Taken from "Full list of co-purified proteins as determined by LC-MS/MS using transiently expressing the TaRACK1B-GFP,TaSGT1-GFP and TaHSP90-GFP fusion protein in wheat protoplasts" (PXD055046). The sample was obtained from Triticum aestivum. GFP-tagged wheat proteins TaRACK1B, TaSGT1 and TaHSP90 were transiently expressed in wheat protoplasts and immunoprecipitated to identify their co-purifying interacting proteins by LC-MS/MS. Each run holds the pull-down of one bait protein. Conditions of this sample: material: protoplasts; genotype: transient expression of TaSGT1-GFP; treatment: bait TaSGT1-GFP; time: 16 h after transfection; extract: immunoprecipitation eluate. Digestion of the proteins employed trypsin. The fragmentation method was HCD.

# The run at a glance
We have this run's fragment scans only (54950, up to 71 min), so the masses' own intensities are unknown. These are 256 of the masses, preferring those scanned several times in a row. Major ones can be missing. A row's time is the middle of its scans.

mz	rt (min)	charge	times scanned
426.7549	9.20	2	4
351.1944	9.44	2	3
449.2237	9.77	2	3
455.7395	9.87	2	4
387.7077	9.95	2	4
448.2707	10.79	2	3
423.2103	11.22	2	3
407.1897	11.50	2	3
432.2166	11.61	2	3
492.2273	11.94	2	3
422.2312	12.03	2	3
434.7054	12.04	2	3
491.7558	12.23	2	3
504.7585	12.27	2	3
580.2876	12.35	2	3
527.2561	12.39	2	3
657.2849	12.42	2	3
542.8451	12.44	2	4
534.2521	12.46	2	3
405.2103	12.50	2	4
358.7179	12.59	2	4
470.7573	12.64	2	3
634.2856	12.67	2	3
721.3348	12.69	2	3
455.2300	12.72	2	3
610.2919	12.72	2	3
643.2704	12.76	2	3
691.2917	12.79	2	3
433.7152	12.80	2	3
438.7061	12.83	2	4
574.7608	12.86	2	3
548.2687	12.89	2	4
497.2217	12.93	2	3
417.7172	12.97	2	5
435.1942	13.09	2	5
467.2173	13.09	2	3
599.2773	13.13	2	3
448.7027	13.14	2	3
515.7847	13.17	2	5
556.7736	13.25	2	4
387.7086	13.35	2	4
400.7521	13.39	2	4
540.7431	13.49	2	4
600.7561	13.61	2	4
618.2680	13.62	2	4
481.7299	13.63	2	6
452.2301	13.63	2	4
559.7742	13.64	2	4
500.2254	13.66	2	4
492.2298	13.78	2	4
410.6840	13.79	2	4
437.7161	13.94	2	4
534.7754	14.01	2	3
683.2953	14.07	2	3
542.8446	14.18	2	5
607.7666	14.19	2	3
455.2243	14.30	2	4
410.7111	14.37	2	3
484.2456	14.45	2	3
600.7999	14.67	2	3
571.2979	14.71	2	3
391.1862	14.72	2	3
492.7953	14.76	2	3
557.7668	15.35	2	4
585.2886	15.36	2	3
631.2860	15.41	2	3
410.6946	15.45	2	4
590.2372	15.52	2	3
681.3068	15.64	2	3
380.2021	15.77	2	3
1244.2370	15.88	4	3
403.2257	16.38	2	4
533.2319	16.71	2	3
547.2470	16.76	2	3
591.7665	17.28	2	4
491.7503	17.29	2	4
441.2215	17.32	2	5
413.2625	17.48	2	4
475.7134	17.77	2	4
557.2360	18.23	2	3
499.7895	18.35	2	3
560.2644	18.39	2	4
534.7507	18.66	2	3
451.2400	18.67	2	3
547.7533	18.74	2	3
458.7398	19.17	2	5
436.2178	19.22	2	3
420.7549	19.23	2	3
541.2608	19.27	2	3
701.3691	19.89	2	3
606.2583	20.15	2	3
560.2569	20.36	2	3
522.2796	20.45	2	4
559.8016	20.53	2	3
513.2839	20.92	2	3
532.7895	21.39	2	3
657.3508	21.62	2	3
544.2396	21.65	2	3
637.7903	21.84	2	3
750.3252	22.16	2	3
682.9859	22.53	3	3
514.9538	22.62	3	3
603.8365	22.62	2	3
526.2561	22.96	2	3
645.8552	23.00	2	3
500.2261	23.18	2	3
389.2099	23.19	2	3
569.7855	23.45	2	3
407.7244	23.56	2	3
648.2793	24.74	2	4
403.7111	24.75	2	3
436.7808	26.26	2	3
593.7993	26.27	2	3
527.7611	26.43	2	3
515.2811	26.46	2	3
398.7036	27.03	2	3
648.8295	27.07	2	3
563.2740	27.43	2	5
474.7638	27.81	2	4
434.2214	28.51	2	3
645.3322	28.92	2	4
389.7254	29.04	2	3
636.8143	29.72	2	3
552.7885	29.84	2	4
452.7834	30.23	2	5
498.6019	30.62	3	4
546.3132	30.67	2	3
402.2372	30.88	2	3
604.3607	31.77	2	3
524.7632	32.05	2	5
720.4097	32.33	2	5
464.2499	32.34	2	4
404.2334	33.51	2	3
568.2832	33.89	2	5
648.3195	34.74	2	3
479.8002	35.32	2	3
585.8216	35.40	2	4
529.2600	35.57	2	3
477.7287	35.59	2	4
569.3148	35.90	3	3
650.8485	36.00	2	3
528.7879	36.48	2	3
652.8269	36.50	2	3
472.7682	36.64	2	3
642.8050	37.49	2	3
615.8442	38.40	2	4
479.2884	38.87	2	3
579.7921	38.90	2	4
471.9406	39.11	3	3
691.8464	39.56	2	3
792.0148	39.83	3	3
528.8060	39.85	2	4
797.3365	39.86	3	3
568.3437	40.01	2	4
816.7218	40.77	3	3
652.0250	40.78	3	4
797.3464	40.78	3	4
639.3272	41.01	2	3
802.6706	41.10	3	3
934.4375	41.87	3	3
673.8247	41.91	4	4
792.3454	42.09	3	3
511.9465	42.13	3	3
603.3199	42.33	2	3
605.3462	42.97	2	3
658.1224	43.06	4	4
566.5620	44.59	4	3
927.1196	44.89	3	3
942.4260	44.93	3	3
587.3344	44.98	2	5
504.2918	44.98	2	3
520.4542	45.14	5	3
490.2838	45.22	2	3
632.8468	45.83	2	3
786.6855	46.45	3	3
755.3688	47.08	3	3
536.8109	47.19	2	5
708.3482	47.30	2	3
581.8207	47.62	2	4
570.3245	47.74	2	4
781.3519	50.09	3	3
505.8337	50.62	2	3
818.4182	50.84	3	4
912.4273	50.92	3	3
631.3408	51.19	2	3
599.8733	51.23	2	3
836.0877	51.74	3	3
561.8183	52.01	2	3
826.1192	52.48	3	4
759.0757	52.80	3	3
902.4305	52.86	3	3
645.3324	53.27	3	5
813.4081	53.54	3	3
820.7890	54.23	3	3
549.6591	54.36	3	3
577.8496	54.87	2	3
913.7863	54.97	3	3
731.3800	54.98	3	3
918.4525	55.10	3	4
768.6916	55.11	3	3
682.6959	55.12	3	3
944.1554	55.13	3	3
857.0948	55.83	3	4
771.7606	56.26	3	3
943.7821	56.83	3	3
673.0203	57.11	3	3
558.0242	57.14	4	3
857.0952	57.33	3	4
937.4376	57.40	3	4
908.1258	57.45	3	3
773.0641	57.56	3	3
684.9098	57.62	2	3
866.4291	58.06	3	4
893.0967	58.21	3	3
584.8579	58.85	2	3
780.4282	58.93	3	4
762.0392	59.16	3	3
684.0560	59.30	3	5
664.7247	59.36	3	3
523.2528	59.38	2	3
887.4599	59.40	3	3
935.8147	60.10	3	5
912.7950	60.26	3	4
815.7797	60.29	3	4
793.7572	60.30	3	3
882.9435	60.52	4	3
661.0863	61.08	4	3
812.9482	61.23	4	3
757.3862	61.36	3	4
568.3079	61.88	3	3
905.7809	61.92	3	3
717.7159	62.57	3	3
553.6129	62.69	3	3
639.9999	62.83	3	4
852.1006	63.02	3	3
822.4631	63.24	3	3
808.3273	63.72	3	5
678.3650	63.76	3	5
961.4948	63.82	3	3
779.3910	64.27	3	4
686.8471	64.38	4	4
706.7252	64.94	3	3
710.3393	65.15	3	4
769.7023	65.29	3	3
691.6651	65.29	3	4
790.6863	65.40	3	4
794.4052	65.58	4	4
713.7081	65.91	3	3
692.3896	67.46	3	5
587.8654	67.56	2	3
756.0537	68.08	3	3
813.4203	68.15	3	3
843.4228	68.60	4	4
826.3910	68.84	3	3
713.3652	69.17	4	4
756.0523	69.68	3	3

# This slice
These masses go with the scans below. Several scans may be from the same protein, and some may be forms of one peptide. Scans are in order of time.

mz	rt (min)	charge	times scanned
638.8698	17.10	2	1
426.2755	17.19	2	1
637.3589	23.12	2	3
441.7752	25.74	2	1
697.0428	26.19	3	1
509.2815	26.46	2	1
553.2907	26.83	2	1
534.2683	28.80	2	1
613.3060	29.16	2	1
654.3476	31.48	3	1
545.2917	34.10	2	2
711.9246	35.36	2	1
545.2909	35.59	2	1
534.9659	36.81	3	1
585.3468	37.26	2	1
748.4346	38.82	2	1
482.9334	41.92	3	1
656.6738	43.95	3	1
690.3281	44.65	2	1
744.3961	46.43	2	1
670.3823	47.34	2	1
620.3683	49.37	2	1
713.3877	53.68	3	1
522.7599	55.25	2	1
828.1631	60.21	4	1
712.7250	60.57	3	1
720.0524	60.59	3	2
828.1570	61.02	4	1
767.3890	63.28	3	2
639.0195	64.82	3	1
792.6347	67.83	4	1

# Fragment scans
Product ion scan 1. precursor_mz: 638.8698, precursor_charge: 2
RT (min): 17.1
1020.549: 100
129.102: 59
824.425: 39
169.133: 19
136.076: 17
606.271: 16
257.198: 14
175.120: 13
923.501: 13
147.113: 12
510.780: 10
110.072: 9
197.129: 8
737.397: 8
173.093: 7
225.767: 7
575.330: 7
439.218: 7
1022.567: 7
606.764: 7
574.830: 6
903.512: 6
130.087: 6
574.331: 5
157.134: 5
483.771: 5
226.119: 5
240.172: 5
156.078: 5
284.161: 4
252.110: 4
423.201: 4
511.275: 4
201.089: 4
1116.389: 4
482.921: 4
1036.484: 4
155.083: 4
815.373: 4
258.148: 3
Marked peaks: y1 = 175.120 | y5 = 574.331 | y6 = 737.397 | y7 = 824.425 | y8 = 923.501 | y9 = 1020.549 | y9++ = 510.780 | y10++ = 574.830 | b2 = 257.198 | b2-NH3 = 240.172 | internal-PV-CO = 169.133 | internal-PV = 197.129 | internal-PVS = 284.161 | imm. Y = 136.076 | y10++ isotope = 575.330
Suggested sequence: KKPVSYSQLAR
Estimated confidence: almost certain, 99%
Could also be: none in contention
Source protein: SH3 domain-containing protein (CFC21_058107, A0A9R1GWK6)

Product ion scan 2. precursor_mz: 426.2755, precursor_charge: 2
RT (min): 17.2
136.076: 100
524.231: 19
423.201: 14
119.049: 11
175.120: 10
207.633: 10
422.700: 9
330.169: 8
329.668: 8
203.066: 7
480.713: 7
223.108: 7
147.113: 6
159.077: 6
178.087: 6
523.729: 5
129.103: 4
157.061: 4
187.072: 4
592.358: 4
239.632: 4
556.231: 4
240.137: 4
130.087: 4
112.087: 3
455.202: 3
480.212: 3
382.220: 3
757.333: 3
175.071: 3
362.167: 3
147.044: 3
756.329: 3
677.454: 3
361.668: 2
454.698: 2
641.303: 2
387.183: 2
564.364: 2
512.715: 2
Marked peaks: y1 = 147.113 | b3 = 382.220 | b4++ = 240.137 | b5 = 592.358 | y1-H2O = 129.103 | y1-NH3 = 130.087 | a5 = 564.364 | imm. R-NH3 = 112.087
Suggested sequence: RPQPLIK
Estimated confidence: more likely than not, 70%
Could also be: other - less likely, 30%
Source protein: SH3 domain-containing protein (CFC21_058107, A0A9R1GWK6), if the peptide is right

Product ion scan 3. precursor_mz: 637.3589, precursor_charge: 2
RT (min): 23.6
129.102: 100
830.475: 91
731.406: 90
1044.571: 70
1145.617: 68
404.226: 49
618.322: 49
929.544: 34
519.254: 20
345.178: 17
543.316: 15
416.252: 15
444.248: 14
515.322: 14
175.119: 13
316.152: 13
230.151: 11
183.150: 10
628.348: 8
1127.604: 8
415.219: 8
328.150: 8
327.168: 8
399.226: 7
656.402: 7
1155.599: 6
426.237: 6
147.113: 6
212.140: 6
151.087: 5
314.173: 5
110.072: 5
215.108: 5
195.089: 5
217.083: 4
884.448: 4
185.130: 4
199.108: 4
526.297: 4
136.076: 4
Marked peaks: y1 = 175.119 | y4 = 404.226 | y5 = 519.254 | y6 = 618.322 | y7 = 731.406 | y8 = 830.475 | y9 = 929.544 | y10 = 1044.571 | y11 = 1145.617 | b2 = 230.151 | b3 = 345.178 | b4 = 444.248 | b5 = 543.316 | b6 = 656.402 | y11-H2O = 1127.604 | b2-H2O = 212.140 | b3-H2O = 327.168 | b3-NH3 = 328.150 | b4-H2O = 426.237 | a4 = 416.252 | a5 = 515.322 | internal-TD = 217.083 | internal-DVV = 314.173 | internal-TDV = 316.152 | internal-TDVV = 415.219
Suggested sequence: KTDVVIVDTAGR
Estimated confidence: almost certain, 99%
Could also be: none in contention
Source protein: signal-recognition-particle GTPase (CFC21_057130, A0A9R1GKK9)

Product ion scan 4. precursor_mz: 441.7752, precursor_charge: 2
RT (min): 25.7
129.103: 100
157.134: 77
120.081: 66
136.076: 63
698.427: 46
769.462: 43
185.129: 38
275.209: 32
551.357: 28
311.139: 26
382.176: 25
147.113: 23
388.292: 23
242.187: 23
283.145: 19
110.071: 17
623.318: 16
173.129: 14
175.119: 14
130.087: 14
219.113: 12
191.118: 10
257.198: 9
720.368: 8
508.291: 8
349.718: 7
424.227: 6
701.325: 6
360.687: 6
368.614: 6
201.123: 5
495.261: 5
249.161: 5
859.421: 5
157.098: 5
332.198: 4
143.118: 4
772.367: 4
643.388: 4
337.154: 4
Marked peaks: y1 = 147.113 | y2 = 275.209 | y3 = 388.292 | y4 = 551.357 | y5 = 698.427 | y5++ = 349.718 | y6 = 769.462 | b2 = 185.129 | b3 = 332.198 | b4 = 495.261 | y1-H2O = 129.103 | y1-NH3 = 130.087 | y2-H2O = 257.198 | a2 = 157.134 | internal-AF-CO = 191.118 | internal-AF = 219.113 | internal-LK = 242.187 | internal-FY-CO = 283.145 | internal-FY = 311.139 | internal-AFY = 382.176 | internal-FYL = 424.227 | imm. F = 120.081 | imm. Y = 136.076
Suggested sequence: LAFYLKK
Estimated confidence: almost certain, 99%
Could also be: none in contention
Source protein: signal-recognition-particle GTPase (CFC21_057130, A0A9R1GKK9)

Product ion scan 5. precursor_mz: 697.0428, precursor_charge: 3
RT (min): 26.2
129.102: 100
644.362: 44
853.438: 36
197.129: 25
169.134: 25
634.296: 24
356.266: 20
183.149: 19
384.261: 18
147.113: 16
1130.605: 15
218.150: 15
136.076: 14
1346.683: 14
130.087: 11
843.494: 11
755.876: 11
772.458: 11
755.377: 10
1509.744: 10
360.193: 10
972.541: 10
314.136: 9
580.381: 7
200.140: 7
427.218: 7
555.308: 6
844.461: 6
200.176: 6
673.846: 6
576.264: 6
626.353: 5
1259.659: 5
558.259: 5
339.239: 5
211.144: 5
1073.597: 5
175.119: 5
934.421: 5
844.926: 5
Marked peaks: y1 = 147.113 | y2 = 218.150 | y6 = 644.362 | y7 = 772.458 | y8 = 843.494 | y9 = 972.541 | y11 = 1130.605 | y12 = 1259.659 | y13 = 1346.683 | y13++ = 673.846 | y14 = 1509.744 | y14++ = 755.377 | y16++ = 853.438 | b4 = 384.261 | b6 = 580.381 | y1-H2O = 129.102 | y1-NH3 = 130.087 | y2-H2O = 200.140 | y6-H2O = 626.353 | y16-NH3++ = 844.926 | b2-NH3 = 211.144 | a2 = 200.176 | a4 = 356.266 | internal-VP-CO = 169.134 | internal-VP = 197.129 | internal-PSE = 314.136 | internal-PVY = 360.193 | internal-PSEI = 427.218 | internal-PVYSE = 576.264 | imm. Y = 136.076 | y14++ isotope = 755.876
Suggested sequence: KVGVPVYSEGTEAKPSEIAK
Estimated confidence: almost certain, 99%
Could also be: none in contention
Source protein: signal-recognition-particle GTPase (CFC21_057130, A0A9R1GKK9)

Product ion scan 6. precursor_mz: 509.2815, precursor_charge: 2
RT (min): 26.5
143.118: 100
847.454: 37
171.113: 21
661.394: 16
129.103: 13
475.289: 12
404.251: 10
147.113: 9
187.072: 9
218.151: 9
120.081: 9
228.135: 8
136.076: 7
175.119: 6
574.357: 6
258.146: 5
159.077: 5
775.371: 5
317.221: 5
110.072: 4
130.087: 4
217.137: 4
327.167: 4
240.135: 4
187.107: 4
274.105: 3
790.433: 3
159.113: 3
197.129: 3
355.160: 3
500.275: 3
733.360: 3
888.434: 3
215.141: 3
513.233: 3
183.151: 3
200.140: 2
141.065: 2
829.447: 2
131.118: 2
Marked peaks: y1 = 147.113 | y2 = 218.151 | y3 = 317.221 | y4 = 404.251 | y5 = 475.289 | y6 = 574.357 | y7 = 661.394 | y8 = 790.433 | y9 = 847.454 | b2 = 171.113 | b3 = 228.135 | y1-H2O = 129.103 | y1-NH3 = 130.087 | y9-H2O = 829.447 | a2 = 143.118 | a3 = 200.140 | p-H2O++ = 500.275 | internal-AS-H2O = 141.065 | internal-AS = 159.077 | internal-SV-CO = 159.113 | internal-GE = 187.072 | internal-SV = 187.107 | internal-SVA-H2O = 240.135 | internal-SVA = 258.146 | internal-GES = 274.105
Suggested sequence: GIGESVASVAK
Estimated confidence: almost certain, 99%
Could also be: none in contention
Source protein: Cytosol aminopeptidase domain-containing protein (CFC21_035088, A0A9R1F555)

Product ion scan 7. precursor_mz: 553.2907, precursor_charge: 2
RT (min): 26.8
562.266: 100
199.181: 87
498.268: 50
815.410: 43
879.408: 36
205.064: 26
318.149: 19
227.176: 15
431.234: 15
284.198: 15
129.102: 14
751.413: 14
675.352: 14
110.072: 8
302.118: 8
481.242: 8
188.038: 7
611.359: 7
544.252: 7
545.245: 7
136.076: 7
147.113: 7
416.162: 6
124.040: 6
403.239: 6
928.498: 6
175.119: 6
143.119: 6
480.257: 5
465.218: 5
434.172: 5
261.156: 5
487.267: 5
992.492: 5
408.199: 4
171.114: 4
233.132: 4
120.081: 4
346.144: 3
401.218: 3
Marked peaks: y1 = 147.113 | y2 = 261.156 | y4 = 465.218 | y5 = 562.266 | y6 = 675.352 | y8 = 879.408 | y9 = 992.492 | b2 = 227.176 | b3 = 284.198 | b4 = 431.234 | y1-H2O = 129.102 | y4-CH4SO = 401.218 | y5-CH4SO = 498.268 | y5-NH3 = 545.245 | y8-CH4SO = 815.410 | y9-CH4SO = 928.498 | a2 = 199.181 | a4 = 403.239 | internal-IG-CO = 143.119 | internal-IG = 171.114 | internal-GM(+15.99) = 205.064 | internal-PGM(+15.99) = 302.118 | internal-IGM(+15.99) = 318.149 | internal-PGM(+15.99)N = 416.162
Suggested sequence: IIGM(+15.99)IPGM(+15.99)NK
Estimated confidence: almost certain, 99%
Could also be: none in contention
Source protein: signal-recognition-particle GTPase (CFC21_057130, A0A9R1GKK9)

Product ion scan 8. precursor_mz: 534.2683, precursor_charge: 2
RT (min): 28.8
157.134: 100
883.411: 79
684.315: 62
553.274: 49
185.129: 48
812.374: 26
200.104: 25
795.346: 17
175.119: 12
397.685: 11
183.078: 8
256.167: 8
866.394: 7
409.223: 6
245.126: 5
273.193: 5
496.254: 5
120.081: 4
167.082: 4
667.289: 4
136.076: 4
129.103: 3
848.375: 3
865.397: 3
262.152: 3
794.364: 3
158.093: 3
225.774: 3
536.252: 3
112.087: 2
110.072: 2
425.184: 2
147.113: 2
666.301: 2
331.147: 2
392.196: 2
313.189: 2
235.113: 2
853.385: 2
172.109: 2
Marked peaks: y1 = 175.119 | y2 = 262.152 | y3 = 409.223 | y4 = 496.254 | y5 = 553.274 | y6 = 684.315 | y7 = 812.374 | y8 = 883.411 | b2 = 185.129 | b3 = 256.167 | y1-NH3 = 158.093 | y2-NH3 = 245.126 | y3-NH3 = 392.196 | y5-NH3 = 536.252 | y6-H2O = 666.301 | y6-NH3 = 667.289 | y7-H2O = 794.364 | y7-NH3 = 795.346 | y7-H2O++ = 397.685 | y8-H2O = 865.397 | a2 = 157.134 | internal-AQ-CO = 172.109 | internal-AQ = 200.104 | internal-IAQ = 313.189 | internal-AQM = 331.147 | imm. R-NH3 = 112.087 | imm. F = 120.081
Suggested sequence: AIAQMGSFSR
Estimated confidence: almost certain, 99%
Could also be: none in contention
Source protein: signal-recognition-particle GTPase (CFC21_057130, A0A9R1GKK9)

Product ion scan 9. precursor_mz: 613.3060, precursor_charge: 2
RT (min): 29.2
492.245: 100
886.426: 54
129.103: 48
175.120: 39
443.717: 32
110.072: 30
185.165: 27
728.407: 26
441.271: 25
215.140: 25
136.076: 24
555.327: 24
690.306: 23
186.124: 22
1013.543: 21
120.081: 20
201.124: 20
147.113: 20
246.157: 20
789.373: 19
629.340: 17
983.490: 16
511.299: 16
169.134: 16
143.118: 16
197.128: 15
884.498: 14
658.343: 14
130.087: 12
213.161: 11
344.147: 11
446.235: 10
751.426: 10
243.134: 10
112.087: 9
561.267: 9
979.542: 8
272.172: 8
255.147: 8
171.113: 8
Marked peaks: y1 = 175.120 | y2 = 246.157 | y4 = 446.235 | y5 = 561.267 | y6 = 690.306 | y7 = 789.373 | y8 = 886.426 | y8++ = 443.717 | y9 = 983.490 | y9++ = 492.245 | b2 = 243.134 | a2 = 215.140 | internal-PV-CO = 169.134 | internal-PV = 197.128 | internal-VED = 344.147 | imm. R-NH3 = 112.087
Suggested sequence: ELPPVEDAEAR
Estimated confidence: almost certain, 99%
Could also be: none in contention
Source protein: 4-hydroxy-3-methylbut-2-en-1-yl diphosphate synthase (ferredoxin), chloroplastic (LOC123144749, A0A3B6QHM9)

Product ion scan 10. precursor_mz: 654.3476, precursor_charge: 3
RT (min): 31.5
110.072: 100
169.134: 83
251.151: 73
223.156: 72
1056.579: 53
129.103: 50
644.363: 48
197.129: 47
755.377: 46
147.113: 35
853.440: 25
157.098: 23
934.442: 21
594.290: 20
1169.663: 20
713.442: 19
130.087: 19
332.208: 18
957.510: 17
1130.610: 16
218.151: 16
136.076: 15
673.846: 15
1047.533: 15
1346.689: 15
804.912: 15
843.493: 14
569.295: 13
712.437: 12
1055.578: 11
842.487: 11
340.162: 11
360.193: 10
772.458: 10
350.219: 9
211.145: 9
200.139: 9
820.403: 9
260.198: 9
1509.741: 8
Compared with scan 5, the neutral mass is about 128.09 Da lighter. Shared peaks include that scan's y7, y8, y11, y13, y13++, y14, y14++ and y16++.
Marked peaks: y1 = 147.113 | y2 = 218.151 | y6 = 644.363 | y7 = 772.458 | y8 = 843.493 | y11 = 1130.610 | y13 = 1346.689 | y13++ = 673.846 | y14 = 1509.741 | y14++ = 755.377 | y15++ = 804.912 | y16++ = 853.440 | y16+++ = 569.295 | b2 = 157.098 | y1-NH3 = 130.087 | y2-H2O = 200.139 | y10-H2O = 1055.578 | a2 = 129.103 | internal-PVY = 360.193 | imm. Y = 136.076
Suggested sequence: VGVPVYSEGTEAKPSEIAK
Estimated confidence: almost certain, 99%
Could also be: none in contention
Source protein: signal-recognition-particle GTPase (CFC21_057130, A0A9R1GKK9)

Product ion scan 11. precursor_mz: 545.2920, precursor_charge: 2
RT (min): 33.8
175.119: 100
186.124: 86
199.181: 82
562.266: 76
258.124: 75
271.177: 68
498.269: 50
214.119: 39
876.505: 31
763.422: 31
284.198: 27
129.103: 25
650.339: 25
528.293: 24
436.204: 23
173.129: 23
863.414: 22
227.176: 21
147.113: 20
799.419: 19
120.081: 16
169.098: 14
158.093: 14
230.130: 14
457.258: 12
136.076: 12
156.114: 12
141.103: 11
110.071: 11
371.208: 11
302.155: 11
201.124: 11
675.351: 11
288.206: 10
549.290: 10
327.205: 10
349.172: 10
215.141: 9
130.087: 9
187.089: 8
Against scan 7, the neutral mass is about 16.00 Da lighter. The peaks in common include that scan's b2, b3, y1, y5 and y6. Moved by the same mass: scan 7's y8 to 863.414.
Marked peaks: y1 = 147.113 | y5 = 562.266 | y6 = 675.351 | y8 = 863.414 | b2 = 227.176 | b3 = 284.198 | y1-H2O = 129.103 | y1-NH3 = 130.087 | y5-CH4SO = 498.269 | y8-CH4SO = 799.419 | a2 = 199.181 | internal-IGM = 302.155
Suggested sequence: IIGMIPGM(+15.99)NK
Estimated confidence: almost certain, 99%
Could also be: none in contention
Source protein: signal-recognition-particle GTPase (CFC21_057130, A0A9R1GKK9)

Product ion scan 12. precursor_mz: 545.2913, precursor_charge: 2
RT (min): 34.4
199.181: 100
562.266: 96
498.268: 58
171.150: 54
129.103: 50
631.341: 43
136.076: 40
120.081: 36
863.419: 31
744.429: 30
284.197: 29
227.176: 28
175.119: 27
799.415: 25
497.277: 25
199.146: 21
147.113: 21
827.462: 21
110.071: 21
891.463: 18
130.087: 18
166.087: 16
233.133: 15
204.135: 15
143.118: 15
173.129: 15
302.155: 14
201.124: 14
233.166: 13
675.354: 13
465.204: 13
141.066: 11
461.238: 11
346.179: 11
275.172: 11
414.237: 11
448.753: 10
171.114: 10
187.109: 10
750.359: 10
The same precursor as scan 11. The peaks in common include that scan's b2, b3, y1, y5, y6 and y8.
Marked peaks: y1 = 147.113 | y5 = 562.266 | y6 = 675.354 | y8 = 863.419 | b2 = 227.176 | b3 = 284.197 | y1-H2O = 129.103 | y1-NH3 = 130.087 | y5-CH4SO = 498.268 | y8-CH4SO = 799.415 | a2 = 199.181 | internal-IGM = 302.155
Suggested sequence: IIGMIPGM(+15.99)NK
Estimated confidence: almost certain, 99%
Could also be: none in contention
Source protein: signal-recognition-particle GTPase (CFC21_057130, A0A9R1GKK9)

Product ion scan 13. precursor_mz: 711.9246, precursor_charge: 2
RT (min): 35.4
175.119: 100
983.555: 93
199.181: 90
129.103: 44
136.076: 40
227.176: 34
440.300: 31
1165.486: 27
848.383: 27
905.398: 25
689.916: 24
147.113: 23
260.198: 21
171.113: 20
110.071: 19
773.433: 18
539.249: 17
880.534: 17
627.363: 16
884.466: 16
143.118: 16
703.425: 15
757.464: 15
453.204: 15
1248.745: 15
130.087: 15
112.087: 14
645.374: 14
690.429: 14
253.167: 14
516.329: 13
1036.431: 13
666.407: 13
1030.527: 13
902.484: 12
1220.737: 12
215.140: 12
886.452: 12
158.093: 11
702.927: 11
Marked peaks: y1 = 175.119 | y7 = 757.464 | y9 = 983.555 | b2 = 171.113 | b4 = 440.300 | b6 = 666.407 | b8 = 880.534 | b12 = 1248.745 | y1-NH3 = 158.093 | a2 = 143.118 | a12 = 1220.737 | p-H2O++ = 702.927 | p-NH3++ = 703.425 | imm. R-NH3 = 112.087
Suggested sequence: VALRPELTPSLAR
Estimated confidence: highly likely, 85%
Could also be: other - less likely, 15%

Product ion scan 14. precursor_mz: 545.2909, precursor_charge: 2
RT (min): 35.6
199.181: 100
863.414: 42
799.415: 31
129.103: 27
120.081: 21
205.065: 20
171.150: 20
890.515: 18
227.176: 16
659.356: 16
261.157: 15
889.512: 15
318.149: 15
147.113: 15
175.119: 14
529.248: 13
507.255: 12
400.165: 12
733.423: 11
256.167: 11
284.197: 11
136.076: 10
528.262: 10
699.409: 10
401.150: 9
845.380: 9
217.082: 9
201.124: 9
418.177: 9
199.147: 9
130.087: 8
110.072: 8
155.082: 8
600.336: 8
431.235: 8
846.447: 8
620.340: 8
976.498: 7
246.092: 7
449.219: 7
Same precursor as scan 12. A modification may sit on another residue here, which would move the fragments between the two sites. Recurring here: scan 12's b2, b3, y1 and y8.
Marked peaks: y1 = 147.113 | y2 = 261.157 | y4 = 449.219 | y6 = 659.356 | y8 = 863.414 | y9 = 976.498 | b2 = 227.176 | b3 = 284.197 | b4 = 431.235 | y1-H2O = 129.103 | y1-NH3 = 130.087 | y5-NH3 = 529.248 | y8-CH4SO = 799.415 | a2 = 199.181 | internal-PG = 155.082 | internal-GM(+15.99) = 205.065 | internal-MN = 246.092 | internal-IGM(+15.99) = 318.149 | internal-PGMN = 400.165
Suggested sequence: IIGM(+15.99)IPGMNK
Estimated confidence: almost certain, 99%
Could also be: none in contention
Source protein: signal-recognition-particle GTPase (CFC21_057130, A0A9R1GKK9)
Apparently also in the isolation window: VVGVLLGTSSR [z=2] - y1 = 175.119 | b3 = 256.167 | y5 = 507.255 | y6 = 620.340 | y7 = 733.423 | y9 = 889.512

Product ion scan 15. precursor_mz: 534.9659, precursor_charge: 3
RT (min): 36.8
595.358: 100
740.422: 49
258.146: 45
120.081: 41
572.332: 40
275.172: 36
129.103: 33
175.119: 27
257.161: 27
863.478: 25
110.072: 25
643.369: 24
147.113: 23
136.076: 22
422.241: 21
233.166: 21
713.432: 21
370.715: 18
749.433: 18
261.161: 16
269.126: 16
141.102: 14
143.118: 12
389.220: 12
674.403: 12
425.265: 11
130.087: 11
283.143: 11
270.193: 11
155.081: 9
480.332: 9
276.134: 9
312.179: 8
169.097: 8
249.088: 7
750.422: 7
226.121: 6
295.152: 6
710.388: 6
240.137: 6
Marked peaks: y1 = 175.119 | y2 = 312.179 | y3 = 425.265 | y4 = 572.332 | y5 = 643.369 | y6 = 740.422 | y6++ = 370.715 | b2 = 270.193 | b4 = 480.332 | b5 = 595.358 | b7 = 749.433 | b8 = 863.478 | y2-NH3 = 295.152 | b6-H2O = 674.403 | internal-PA-CO = 141.102 | internal-PG = 155.081 | internal-PA = 169.097 | internal-FL-CO = 233.166 | internal-FL = 261.161 | internal-PGN = 269.126 | internal-NPA = 283.143 | imm. H = 110.072 | imm. F = 120.081
Suggested sequence: RLPLDPGNPAFLHR
Estimated confidence: almost certain, 99%
Could also be: none in contention
Source protein: SH3 domain-containing protein (CFC21_058107, A0A9R1GWK6)

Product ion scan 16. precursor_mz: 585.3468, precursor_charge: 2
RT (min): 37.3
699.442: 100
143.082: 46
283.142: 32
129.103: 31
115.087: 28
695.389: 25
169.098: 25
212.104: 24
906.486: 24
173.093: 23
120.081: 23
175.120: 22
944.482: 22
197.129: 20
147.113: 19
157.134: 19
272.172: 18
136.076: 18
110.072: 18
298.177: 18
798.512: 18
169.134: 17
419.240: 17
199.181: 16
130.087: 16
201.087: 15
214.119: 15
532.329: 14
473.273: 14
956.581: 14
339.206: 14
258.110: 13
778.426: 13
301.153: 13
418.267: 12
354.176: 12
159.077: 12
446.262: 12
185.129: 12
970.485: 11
Marked peaks: y1 = 147.113 | y4 = 418.267 | y7 = 699.442 | y8 = 798.512 | y10 = 956.581 | b2 = 143.082 | b3 = 214.119 | b4 = 301.153 | y1-H2O = 129.103 | y1-NH3 = 130.087 | b4-H2O = 283.142 | b5-H2O = 354.176 | a2 = 115.087 | internal-AVPA = 339.206
Suggested sequence: AAASAVPALGLTK
Estimated confidence: almost certain, 99%
Could also be: none in contention
Source protein: Cytosol aminopeptidase domain-containing protein (CFC21_035088, A0A9R1F555)

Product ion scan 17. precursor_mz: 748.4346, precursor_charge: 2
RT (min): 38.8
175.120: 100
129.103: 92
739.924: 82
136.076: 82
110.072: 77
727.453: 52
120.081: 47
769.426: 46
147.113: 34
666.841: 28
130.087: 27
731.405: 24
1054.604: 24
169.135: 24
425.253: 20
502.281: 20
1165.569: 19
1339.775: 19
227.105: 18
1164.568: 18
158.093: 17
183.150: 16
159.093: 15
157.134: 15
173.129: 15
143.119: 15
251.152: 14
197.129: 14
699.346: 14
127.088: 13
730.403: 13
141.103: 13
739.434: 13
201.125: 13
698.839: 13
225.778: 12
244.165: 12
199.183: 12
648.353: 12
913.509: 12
Marked peaks: y1 = 175.120 | y7 = 727.453 | y9 = 913.509 | y13 = 1339.775 | b7 = 769.426 | b10 = 1054.604 | y1-NH3 = 158.093 | y4-NH3 = 425.253 | p-H2O++ = 739.434 | p-NH3++ = 739.924
Suggested sequence: RALLEADVSVPVAR
Estimated confidence: highly likely, 90%
Could also be: none in contention
Source protein: signal-recognition-particle GTPase (CFC21_057130, A0A9R1GKK9)

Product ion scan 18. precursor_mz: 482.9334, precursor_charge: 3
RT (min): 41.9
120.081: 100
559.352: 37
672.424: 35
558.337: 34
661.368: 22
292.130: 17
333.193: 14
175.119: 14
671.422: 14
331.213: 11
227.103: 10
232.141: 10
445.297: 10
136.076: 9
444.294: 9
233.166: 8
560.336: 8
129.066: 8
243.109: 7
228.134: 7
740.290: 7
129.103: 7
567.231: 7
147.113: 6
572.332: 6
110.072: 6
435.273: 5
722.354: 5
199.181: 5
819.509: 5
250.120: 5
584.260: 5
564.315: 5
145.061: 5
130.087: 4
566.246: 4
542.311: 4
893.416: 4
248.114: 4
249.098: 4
Marked peaks: y1 = 175.119 | y4 = 572.332 | imm. H = 110.072 | imm. F = 120.081
Suggested sequence: LPLDPGNPAFLHR
Estimated confidence: about even, 60%
Could also be: other - about even, 40%
Source protein: SH3 domain-containing protein (CFC21_058107, A0A9R1GWK6), if the peptide is right
Apparently also in the isolation window: SGFINLVGR [z=2] - b2 = 145.061 | y2 = 232.141 | b3 = 292.130 | y4 = 444.294 | y5 = 558.337 | y6 = 671.422

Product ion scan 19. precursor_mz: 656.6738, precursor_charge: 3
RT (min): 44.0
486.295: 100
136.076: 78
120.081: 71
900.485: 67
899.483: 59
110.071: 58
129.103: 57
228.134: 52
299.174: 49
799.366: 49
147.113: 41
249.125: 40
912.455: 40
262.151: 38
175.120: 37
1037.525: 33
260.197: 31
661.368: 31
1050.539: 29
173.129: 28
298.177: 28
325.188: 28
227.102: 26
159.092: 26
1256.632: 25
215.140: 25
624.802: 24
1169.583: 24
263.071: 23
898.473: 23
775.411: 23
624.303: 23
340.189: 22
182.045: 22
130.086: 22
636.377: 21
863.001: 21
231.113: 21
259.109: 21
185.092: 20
Marked peaks: y1 = 175.120 | y2 = 262.151 | y7 = 799.366 | y8 = 912.455 | y11 = 1169.583 | y12 = 1256.632 | b2 = 228.134 | b3 = 299.174 | imm. H = 110.071
Suggested sequence: LNAAASIASGTVLGLHDDSR
Estimated confidence: highly likely, 90%
Could also be: none in contention
Source protein: Cytosol aminopeptidase domain-containing protein (CFC21_035088, A0A9R1F555)

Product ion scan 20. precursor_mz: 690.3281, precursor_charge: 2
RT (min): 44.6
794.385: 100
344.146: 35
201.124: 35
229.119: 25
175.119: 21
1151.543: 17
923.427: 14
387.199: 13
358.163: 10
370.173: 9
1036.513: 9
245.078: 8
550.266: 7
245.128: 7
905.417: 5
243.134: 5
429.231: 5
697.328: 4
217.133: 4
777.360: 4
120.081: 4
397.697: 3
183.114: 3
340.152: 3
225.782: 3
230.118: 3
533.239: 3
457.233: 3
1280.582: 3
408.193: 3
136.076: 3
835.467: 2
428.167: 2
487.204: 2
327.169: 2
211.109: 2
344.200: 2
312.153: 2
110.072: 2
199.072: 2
Marked peaks: y1 = 175.119 | y3 = 387.199 | y4 = 550.266 | y5 = 697.328 | y6 = 794.385 | y6++ = 397.697 | y7 = 923.427 | y8 = 1036.513 | y9 = 1151.543 | y10 = 1280.582 | b2 = 229.119 | b3 = 344.146 | b4 = 457.233 | y3-NH3 = 370.173 | y4-NH3 = 533.239 | y6-NH3 = 777.360 | y7-H2O = 905.417 | b2-H2O = 211.109 | a2 = 201.124 | internal-PF-CO = 217.133 | internal-LE = 243.134 | internal-ED = 245.078 | internal-PF = 245.128 | internal-EDL-H2O = 340.152 | internal-EDL = 358.163 | internal-PFY = 408.193 | internal-EDLE = 487.204 | imm. F = 120.081 | imm. Y = 136.076
Suggested sequence: VEDLEPFYPDR
Estimated confidence: almost certain, 99%
Could also be: none in contention
Source protein: signal-recognition-particle GTPase (CFC21_057130, A0A9R1GKK9)

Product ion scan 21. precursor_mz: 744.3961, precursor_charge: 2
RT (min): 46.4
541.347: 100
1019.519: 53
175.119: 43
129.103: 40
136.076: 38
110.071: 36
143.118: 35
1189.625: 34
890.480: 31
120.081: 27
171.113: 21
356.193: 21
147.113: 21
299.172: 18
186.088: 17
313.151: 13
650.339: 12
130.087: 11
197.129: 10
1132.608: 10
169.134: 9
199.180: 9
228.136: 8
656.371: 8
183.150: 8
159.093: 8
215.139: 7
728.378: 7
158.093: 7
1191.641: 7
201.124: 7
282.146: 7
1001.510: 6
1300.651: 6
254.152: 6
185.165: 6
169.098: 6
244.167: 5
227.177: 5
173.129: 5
Marked peaks: y1 = 175.119 | y5 = 541.347 | y6 = 656.371 | y8 = 890.480 | y9 = 1019.519 | y10 = 1132.608 | y11 = 1189.625 | b2 = 171.113 | b3 = 299.172 | b4 = 356.193 | y1-NH3 = 158.093 | y9-H2O = 1001.510 | y12-NH3 = 1300.651 | y12-H2O++ = 650.339 | b3-NH3 = 282.146 | a2 = 143.118 | internal-PV-CO = 169.134 | internal-QG = 186.088 | internal-PV = 197.129 | internal-VQ = 228.136 | imm. F = 120.081
Suggested sequence: AVQGIEFSDPVAVR
Estimated confidence: almost certain, 99%
Could also be: none in contention
Source protein: SH3 domain-containing protein (CFC21_058107, A0A9R1GWK6)

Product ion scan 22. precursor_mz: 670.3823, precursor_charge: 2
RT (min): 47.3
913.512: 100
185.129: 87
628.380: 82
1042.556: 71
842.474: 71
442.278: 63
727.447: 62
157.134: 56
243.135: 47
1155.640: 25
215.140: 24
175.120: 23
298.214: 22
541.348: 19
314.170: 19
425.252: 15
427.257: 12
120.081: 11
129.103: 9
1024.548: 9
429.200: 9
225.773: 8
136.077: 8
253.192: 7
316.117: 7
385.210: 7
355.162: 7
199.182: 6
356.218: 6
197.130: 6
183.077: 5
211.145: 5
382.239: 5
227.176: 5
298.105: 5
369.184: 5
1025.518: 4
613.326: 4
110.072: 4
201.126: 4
Relative to scan 17, the neutral mass is about 156.10 Da lighter. Recurring here: scan 17's y1, y7 and y9. Shifted by that mass: that scan's b7 to 613.326 (b6 here).
Marked peaks: y1 = 175.120 | y4 = 442.278 | y5 = 541.348 | y6 = 628.380 | y7 = 727.447 | y8 = 842.474 | y9 = 913.512 | y10 = 1042.556 | y11 = 1155.640 | b2 = 185.129 | b3 = 298.214 | b4 = 427.257 | b6 = 613.326 | y4-NH3 = 425.252 | y10-H2O = 1024.548 | a2 = 157.134 | internal-VP = 197.130 | internal-LL-CO = 199.182 | internal-LE-CO = 215.140 | internal-LL = 227.176 | internal-LE = 243.135 | internal-EAD-H2O = 298.105 | internal-LEA = 314.170 | internal-EAD = 316.117 | internal-LLE = 356.218 | internal-LEAD = 429.200
Suggested sequence: ALLEADVSVPVAR
Estimated confidence: almost certain, 99%
Could also be: none in contention
Source protein: signal-recognition-particle GTPase (CFC21_057130, A0A9R1GKK9)

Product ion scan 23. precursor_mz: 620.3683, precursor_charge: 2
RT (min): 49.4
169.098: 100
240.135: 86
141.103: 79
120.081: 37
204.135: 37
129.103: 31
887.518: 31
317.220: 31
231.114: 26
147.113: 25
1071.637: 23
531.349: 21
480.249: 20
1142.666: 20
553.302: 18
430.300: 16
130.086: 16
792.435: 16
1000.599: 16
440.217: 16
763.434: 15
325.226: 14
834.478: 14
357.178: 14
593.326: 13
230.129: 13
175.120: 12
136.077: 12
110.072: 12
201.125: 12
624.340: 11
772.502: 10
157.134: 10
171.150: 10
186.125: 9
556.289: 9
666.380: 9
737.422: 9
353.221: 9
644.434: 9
Marked peaks: y1 = 147.113 | y2 = 204.135 | y3 = 317.220 | y4 = 430.300 | y5 = 531.349 | y6 = 644.434 | y7 = 772.502 | y8 = 887.518 | y9 = 1000.599 | y10 = 1071.637 | y11 = 1142.666 | b2 = 169.098 | b3 = 240.135 | b4 = 353.221 | y1-H2O = 129.103 | y1-NH3 = 130.086 | y2-H2O = 186.125 | b8-H2O = 792.435 | a2 = 141.103 | a4 = 325.226 | internal-IDQ = 357.178
Suggested sequence: PAAIDQLTILGK
Estimated confidence: almost certain, 99%
Could also be: none in contention
Source protein: signal-recognition-particle GTPase (CFC21_057130, A0A9R1GKK9)

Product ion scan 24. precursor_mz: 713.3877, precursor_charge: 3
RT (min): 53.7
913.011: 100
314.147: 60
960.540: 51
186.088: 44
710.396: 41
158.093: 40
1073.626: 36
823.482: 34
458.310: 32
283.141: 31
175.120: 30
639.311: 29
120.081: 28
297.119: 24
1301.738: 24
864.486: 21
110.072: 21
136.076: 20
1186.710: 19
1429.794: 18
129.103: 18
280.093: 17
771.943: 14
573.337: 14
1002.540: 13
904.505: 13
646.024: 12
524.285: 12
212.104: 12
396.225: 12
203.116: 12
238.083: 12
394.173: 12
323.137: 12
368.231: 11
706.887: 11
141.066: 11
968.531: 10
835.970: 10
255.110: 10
Marked peaks: y1 = 175.120 | y4 = 458.310 | y5 = 573.337 | y6 = 710.396 | y7 = 823.482 | y8 = 960.540 | y9 = 1073.626 | y10 = 1186.710 | y11 = 1301.738 | y12 = 1429.794 | y13++ = 771.943 | y15++ = 835.970 | y16++ = 864.486 | y17++ = 913.011 | b2 = 186.088 | b3 = 314.147 | y12-NH3++ = 706.887 | y17-NH3++ = 904.505 | y18-NH3++ = 968.531 | b3-NH3 = 297.119 | b4-NH3 = 394.173 | a2 = 158.093 | internal-PGG = 212.104 | internal-QPG = 283.141 | internal-PGGAL = 396.225 | internal-PGGALQ = 524.285 | imm. H = 110.072
Suggested sequence: NAQPGGALQDILHLHDVLAR
Estimated confidence: almost certain, 99%
Could also be: none in contention
Source protein: SH3 domain-containing protein (CFC21_058107, A0A9R1GWK6)

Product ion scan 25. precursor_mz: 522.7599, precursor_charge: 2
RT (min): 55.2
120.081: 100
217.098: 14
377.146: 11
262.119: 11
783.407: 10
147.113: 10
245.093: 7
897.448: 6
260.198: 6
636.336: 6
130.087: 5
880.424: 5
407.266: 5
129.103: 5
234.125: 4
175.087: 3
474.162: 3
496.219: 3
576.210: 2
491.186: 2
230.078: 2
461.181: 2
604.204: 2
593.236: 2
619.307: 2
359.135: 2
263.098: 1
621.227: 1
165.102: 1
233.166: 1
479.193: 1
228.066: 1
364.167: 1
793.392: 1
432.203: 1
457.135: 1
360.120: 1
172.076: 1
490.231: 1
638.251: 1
Marked peaks: y1 = 147.113 | y2 = 260.198 | y3 = 407.266 | y5 = 636.336 | y6 = 783.407 | y7 = 897.448 | b2 = 262.119 | y1-H2O = 129.103 | y1-NH3 = 130.087 | y5-NH3 = 619.307 | y7-NH3 = 880.424 | b2-NH3 = 245.093 | b5-NH3 = 621.227 | a2 = 234.125 | internal-ND = 230.078 | internal-FND = 377.146 | internal-NDFL = 490.231 | internal-NFND = 491.186 | imm. F = 120.081
Suggested sequence: FNFNDFLK
Estimated confidence: almost certain, 99%
Could also be: none in contention
Source protein: signal-recognition-particle GTPase (CFC21_057130, A0A9R1GKK9)

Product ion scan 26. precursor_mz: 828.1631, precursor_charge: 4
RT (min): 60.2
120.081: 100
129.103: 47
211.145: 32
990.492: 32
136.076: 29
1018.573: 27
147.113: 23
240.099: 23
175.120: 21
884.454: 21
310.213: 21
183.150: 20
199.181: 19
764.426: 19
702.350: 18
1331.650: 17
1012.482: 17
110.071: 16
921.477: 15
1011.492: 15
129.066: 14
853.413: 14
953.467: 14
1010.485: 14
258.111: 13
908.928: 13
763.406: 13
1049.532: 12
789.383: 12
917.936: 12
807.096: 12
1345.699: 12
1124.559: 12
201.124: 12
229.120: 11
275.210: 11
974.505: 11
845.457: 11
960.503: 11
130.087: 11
Marked peaks: y1 = 147.113 | y2 = 275.210 | y7 = 845.457 | y8 = 960.503 | y11 = 1331.650 | y13++ = 789.383 | y14++ = 853.413 | b7 = 702.350 | b10 = 1049.532 | y1-H2O = 129.103 | y1-NH3 = 130.087 | y15-NH3++ = 908.928 | b9-H2O = 884.454 | a2 = 199.181 | imm. F = 120.081
Suggested sequence: ILGM(+15.99)GDVLSFVEQAQQVM(+15.99)NQEDAEELQKK
Estimated confidence: highly likely, 90%
Could also be: none in contention
Source protein: signal-recognition-particle GTPase (CFC21_057130, A0A9R1GKK9)

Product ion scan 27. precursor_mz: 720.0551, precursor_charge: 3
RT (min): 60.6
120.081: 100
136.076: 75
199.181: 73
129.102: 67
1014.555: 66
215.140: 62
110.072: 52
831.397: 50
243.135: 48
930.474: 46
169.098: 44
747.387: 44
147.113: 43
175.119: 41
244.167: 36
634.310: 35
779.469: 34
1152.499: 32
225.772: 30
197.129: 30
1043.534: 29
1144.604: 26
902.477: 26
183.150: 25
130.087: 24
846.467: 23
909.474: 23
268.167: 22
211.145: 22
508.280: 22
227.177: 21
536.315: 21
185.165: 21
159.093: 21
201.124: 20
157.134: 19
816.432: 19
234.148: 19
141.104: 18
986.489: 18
Marked peaks: no assignments
Suggested sequence: unknown

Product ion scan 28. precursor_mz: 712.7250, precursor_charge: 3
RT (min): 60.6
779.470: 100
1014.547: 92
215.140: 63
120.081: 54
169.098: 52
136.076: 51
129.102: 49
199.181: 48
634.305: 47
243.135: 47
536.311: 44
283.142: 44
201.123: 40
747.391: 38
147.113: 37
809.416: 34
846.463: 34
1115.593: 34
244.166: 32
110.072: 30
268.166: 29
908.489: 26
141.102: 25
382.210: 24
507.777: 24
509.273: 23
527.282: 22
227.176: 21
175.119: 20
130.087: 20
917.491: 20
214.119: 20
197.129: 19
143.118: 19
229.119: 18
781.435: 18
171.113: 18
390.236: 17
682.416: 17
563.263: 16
Marked peaks: y1 = 147.113 | y5 = 563.263 | y6 = 634.305 | y7 = 747.391 | y8 = 846.463 | y9 = 917.491 | y10 = 1014.547 | y10++ = 507.777 | y11 = 1115.593 | b2 = 243.135 | b5 = 527.282 | b8 = 809.416 | b9 = 908.489 | y1-H2O = 129.102 | y1-NH3 = 130.087 | b5-H2O = 509.273 | a2 = 215.140 | internal-AP-CO = 141.102 | internal-AV-CO = 143.118 | internal-AP = 169.098 | internal-AV = 171.113 | internal-VN = 214.119 | internal-PAV = 268.166 | internal-NAP = 283.142 | internal-VNAP = 382.210
Suggested sequence: ELVNAPANVLTPAVLAEEASK
Estimated confidence: almost certain, 99%
Could also be: none in contention
Source protein: Cytosol aminopeptidase domain-containing protein (CFC21_035088, A0A9R1F555)

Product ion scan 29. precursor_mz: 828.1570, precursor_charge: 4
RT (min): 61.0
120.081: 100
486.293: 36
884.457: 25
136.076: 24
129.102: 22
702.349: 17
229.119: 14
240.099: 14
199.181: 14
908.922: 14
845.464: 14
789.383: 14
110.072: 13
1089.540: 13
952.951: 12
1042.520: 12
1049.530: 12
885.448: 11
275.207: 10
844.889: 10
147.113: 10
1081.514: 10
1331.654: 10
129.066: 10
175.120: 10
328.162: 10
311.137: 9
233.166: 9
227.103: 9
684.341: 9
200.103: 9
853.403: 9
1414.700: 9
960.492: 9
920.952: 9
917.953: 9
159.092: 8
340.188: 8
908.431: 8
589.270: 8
Same precursor as scan 26. The peaks in common include scan 26's b10, y1, y2, y7, y8, y11, y13++ and y14++.
Marked peaks: y1 = 147.113 | y2 = 275.207 | y7 = 845.464 | y8 = 960.492 | y9 = 1089.540 | y11 = 1331.654 | y13++ = 789.383 | y14++ = 853.403 | y16++ = 952.951 | y18++ = 1081.514 | b7 = 702.349 | b10 = 1049.530 | y1-H2O = 129.102 | y14-NH3++ = 844.889 | y15-H2O++ = 908.431 | y15-NH3++ = 908.922 | y16-CH4SO++ = 920.952 | b7-H2O = 684.341 | b9-H2O = 884.457 | a2 = 199.181 | internal-QA = 200.103 | internal-VE = 229.119 | internal-QAQ = 328.162 | imm. F = 120.081
Suggested sequence: ILGM(+15.99)GDVLSFVEQAQQVM(+15.99)NQEDAEELQKK
Estimated confidence: highly likely, 90%
Could also be: none in contention
Source protein: signal-recognition-particle GTPase (CFC21_057130, A0A9R1GKK9)

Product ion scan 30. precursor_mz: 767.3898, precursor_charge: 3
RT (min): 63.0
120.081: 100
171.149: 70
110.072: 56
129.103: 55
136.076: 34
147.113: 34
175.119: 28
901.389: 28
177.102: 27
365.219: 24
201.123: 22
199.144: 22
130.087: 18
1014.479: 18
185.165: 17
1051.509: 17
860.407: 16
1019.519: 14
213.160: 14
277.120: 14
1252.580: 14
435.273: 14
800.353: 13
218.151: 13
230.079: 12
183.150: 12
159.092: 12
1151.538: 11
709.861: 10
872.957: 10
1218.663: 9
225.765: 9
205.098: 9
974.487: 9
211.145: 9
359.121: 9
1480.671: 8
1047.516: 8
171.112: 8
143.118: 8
Marked peaks: y1 = 147.113 | y2 = 218.151 | y3 = 365.219 | y19++ = 1051.509 | b2 = 199.144 | y1-H2O = 129.103 | y1-NH3 = 130.087 | y2-NH3 = 201.123 | a2 = 171.149 | internal-NDE = 359.121 | imm. F = 120.081
Suggested sequence: VVNDELVQLM(+15.99)GGEVSDLVFAK, carrying a sodium ion in place of a proton (+21.982 Da) at an undetermined site
Estimated confidence: about even, 40%
Could also be: other - about even, 60%
Source protein: signal-recognition-particle GTPase (CFC21_057130, A0A9R1GKK9), if the peptide is right

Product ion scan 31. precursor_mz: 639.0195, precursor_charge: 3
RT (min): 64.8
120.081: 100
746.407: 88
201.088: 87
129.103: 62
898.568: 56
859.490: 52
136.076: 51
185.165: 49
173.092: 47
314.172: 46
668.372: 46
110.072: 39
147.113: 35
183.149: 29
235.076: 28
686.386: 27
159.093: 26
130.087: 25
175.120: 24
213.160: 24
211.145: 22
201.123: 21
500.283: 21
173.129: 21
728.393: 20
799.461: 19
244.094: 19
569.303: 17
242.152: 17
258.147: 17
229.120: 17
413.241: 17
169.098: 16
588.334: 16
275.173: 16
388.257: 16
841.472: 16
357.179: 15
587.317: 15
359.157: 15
Marked peaks: y1 = 147.113 | y2 = 275.173 | y3 = 388.257 | y5 = 588.334 | y7 = 746.407 | y8 = 859.490 | b2 = 201.088 | b3 = 314.172 | b4 = 413.241 | y1-H2O = 129.103 | y1-NH3 = 130.087 | y2-NH3 = 258.147 | y7-H2O = 728.393 | a2 = 173.092 | internal-IDQ = 357.179 | internal-GTAE = 359.157
Suggested sequence: AEIVSSIDQLLGTAEIQK
Estimated confidence: almost certain, 99%
Could also be: none in contention
Source protein: Uncharacterized protein (CFC21_036054, A0A9R1F7U2)

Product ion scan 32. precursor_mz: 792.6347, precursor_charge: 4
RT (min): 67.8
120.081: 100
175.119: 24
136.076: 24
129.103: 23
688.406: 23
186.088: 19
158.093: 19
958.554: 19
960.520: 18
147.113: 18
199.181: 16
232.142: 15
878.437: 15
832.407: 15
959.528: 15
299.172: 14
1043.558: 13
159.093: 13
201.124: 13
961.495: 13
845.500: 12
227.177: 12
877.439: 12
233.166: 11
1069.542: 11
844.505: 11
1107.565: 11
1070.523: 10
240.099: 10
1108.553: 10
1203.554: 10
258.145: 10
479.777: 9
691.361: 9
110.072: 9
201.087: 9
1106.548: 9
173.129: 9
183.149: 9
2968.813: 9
Marked peaks: y1 = 147.113 | y7 = 832.407 | y10 = 1203.554 | b2 = 227.177 | y1-H2O = 129.103 | y2-NH3 = 258.145 | a2 = 199.181 | imm. F = 120.081
Suggested sequence: ILGMGDVLSFVEQAQQVM(+15.99)NQEDAEELQK as its M+2 isotope
Estimated confidence: less likely, 35%
Could also be: ILGM(+15.99)GDVLSFVEQAQQVMNQEDAEELQK as its M+2 isotope - less likely, 25%; other - about even, 40%
Localization is not certain.
Source protein: signal-recognition-particle GTPase (CFC21_057130, A0A9R1GKK9), if the peptide is right

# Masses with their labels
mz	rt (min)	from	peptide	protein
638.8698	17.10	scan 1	KKPVSYSQLAR	SH3 domain-containing protein (A0A9R1GWK6)
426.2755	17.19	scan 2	RPQPLIK (uncertain)	SH3 domain-containing protein (A0A9R1GWK6), if the peptide is right
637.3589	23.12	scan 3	KTDVVIVDTAGR	signal-recognition-particle GTPase (A0A9R1GKK9)
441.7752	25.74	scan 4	LAFYLKK	signal-recognition-particle GTPase (A0A9R1GKK9)
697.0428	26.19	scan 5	KVGVPVYSEGTEAKPSEIAK	signal-recognition-particle GTPase (A0A9R1GKK9)
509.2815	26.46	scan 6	GIGESVASVAK	Cytosol aminopeptidase domain-containing protein (A0A9R1F555)
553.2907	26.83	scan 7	IIGM(+15.99)IPGM(+15.99)NK	signal-recognition-particle GTPase (A0A9R1GKK9)
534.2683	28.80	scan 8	AIAQMGSFSR	signal-recognition-particle GTPase (A0A9R1GKK9)
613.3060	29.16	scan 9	ELPPVEDAEAR	4-hydroxy-3-methylbut-2-en-1-yl diphosphate synthase (ferredoxin), chloroplastic (A0A3B6QHM9)
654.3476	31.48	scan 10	VGVPVYSEGTEAKPSEIAK	signal-recognition-particle GTPase (A0A9R1GKK9)
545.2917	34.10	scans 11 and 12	IIGMIPGM(+15.99)NK	signal-recognition-particle GTPase (A0A9R1GKK9)
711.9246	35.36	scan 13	VALRPELTPSLAR	-
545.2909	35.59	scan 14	IIGM(+15.99)IPGMNK	signal-recognition-particle GTPase (A0A9R1GKK9)
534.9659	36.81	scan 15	RLPLDPGNPAFLHR	SH3 domain-containing protein (A0A9R1GWK6)
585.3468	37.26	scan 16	AAASAVPALGLTK	Cytosol aminopeptidase domain-containing protein (A0A9R1F555)
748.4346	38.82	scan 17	RALLEADVSVPVAR	signal-recognition-particle GTPase (A0A9R1GKK9)
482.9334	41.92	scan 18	LPLDPGNPAFLHR (uncertain)	SH3 domain-containing protein (A0A9R1GWK6), if the peptide is right
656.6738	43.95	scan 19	LNAAASIASGTVLGLHDDSR	Cytosol aminopeptidase domain-containing protein (A0A9R1F555)
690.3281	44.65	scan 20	VEDLEPFYPDR	signal-recognition-particle GTPase (A0A9R1GKK9)
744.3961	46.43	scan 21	AVQGIEFSDPVAVR	SH3 domain-containing protein (A0A9R1GWK6)
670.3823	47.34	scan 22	ALLEADVSVPVAR	signal-recognition-particle GTPase (A0A9R1GKK9)
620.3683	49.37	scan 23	PAAIDQLTILGK	signal-recognition-particle GTPase (A0A9R1GKK9)
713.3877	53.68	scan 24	NAQPGGALQDILHLHDVLAR	SH3 domain-containing protein (A0A9R1GWK6)
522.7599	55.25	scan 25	FNFNDFLK	signal-recognition-particle GTPase (A0A9R1GKK9)
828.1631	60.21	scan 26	ILGM(+15.99)GDVLSFVEQAQQVM(+15.99)NQEDAEELQKK	signal-recognition-particle GTPase (A0A9R1GKK9)
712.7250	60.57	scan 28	ELVNAPANVLTPAVLAEEASK	Cytosol aminopeptidase domain-containing protein (A0A9R1F555)
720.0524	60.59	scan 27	no label	-
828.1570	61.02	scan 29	ILGM(+15.99)GDVLSFVEQAQQVM(+15.99)NQEDAEELQKK	signal-recognition-particle GTPase (A0A9R1GKK9)
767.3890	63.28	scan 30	VVNDELVQLM(+15.99)GGEVSDLVFAK plus a sodium ion in place of a proton (+21.982 Da), site not determined (only a guess)	signal-recognition-particle GTPase (A0A9R1GKK9), if the peptide is right
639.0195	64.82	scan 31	AEIVSSIDQLLGTAEIQK	Uncharacterized protein (A0A9R1F7U2)
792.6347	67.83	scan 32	ILGMGDVLSFVEQAQQVM(+15.99)NQEDAEELQK as its M+2 isotope (only a guess)	signal-recognition-particle GTPase (A0A9R1GKK9), if the peptide is right

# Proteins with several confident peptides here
- Scans 1, 15, 21 and 24: 4 peptides of SH3 domain-containing protein (CFC21_058107, A0A9R1GWK6). These scans cover residues 89-99, 291-318 and 342-361 of its 1178 residues. Scans 2 and 18 may belong here too.
- Scans 3, 4, 5, 7, 8, 10, 11, 12, 14, 17, 20, 22, 23, 25, 26 and 29: 12 peptides of signal-recognition-particle GTPase (CFC21_057130, A0A9R1GKK9). These scans cover residues 109-122, 193-199, 214-245, 255-266, 351-361, 366-394, 400-407 and 411-430 of its 595 residues. Scans 30 and 32 may belong here too.
- Scans 6, 16, 19 and 28: 4 peptides of Cytosol aminopeptidase domain-containing protein (CFC21_035088, A0A9R1F555). These scans cover residues 6-18, 124-134, 157-176 and 219-239 of its 533 residues.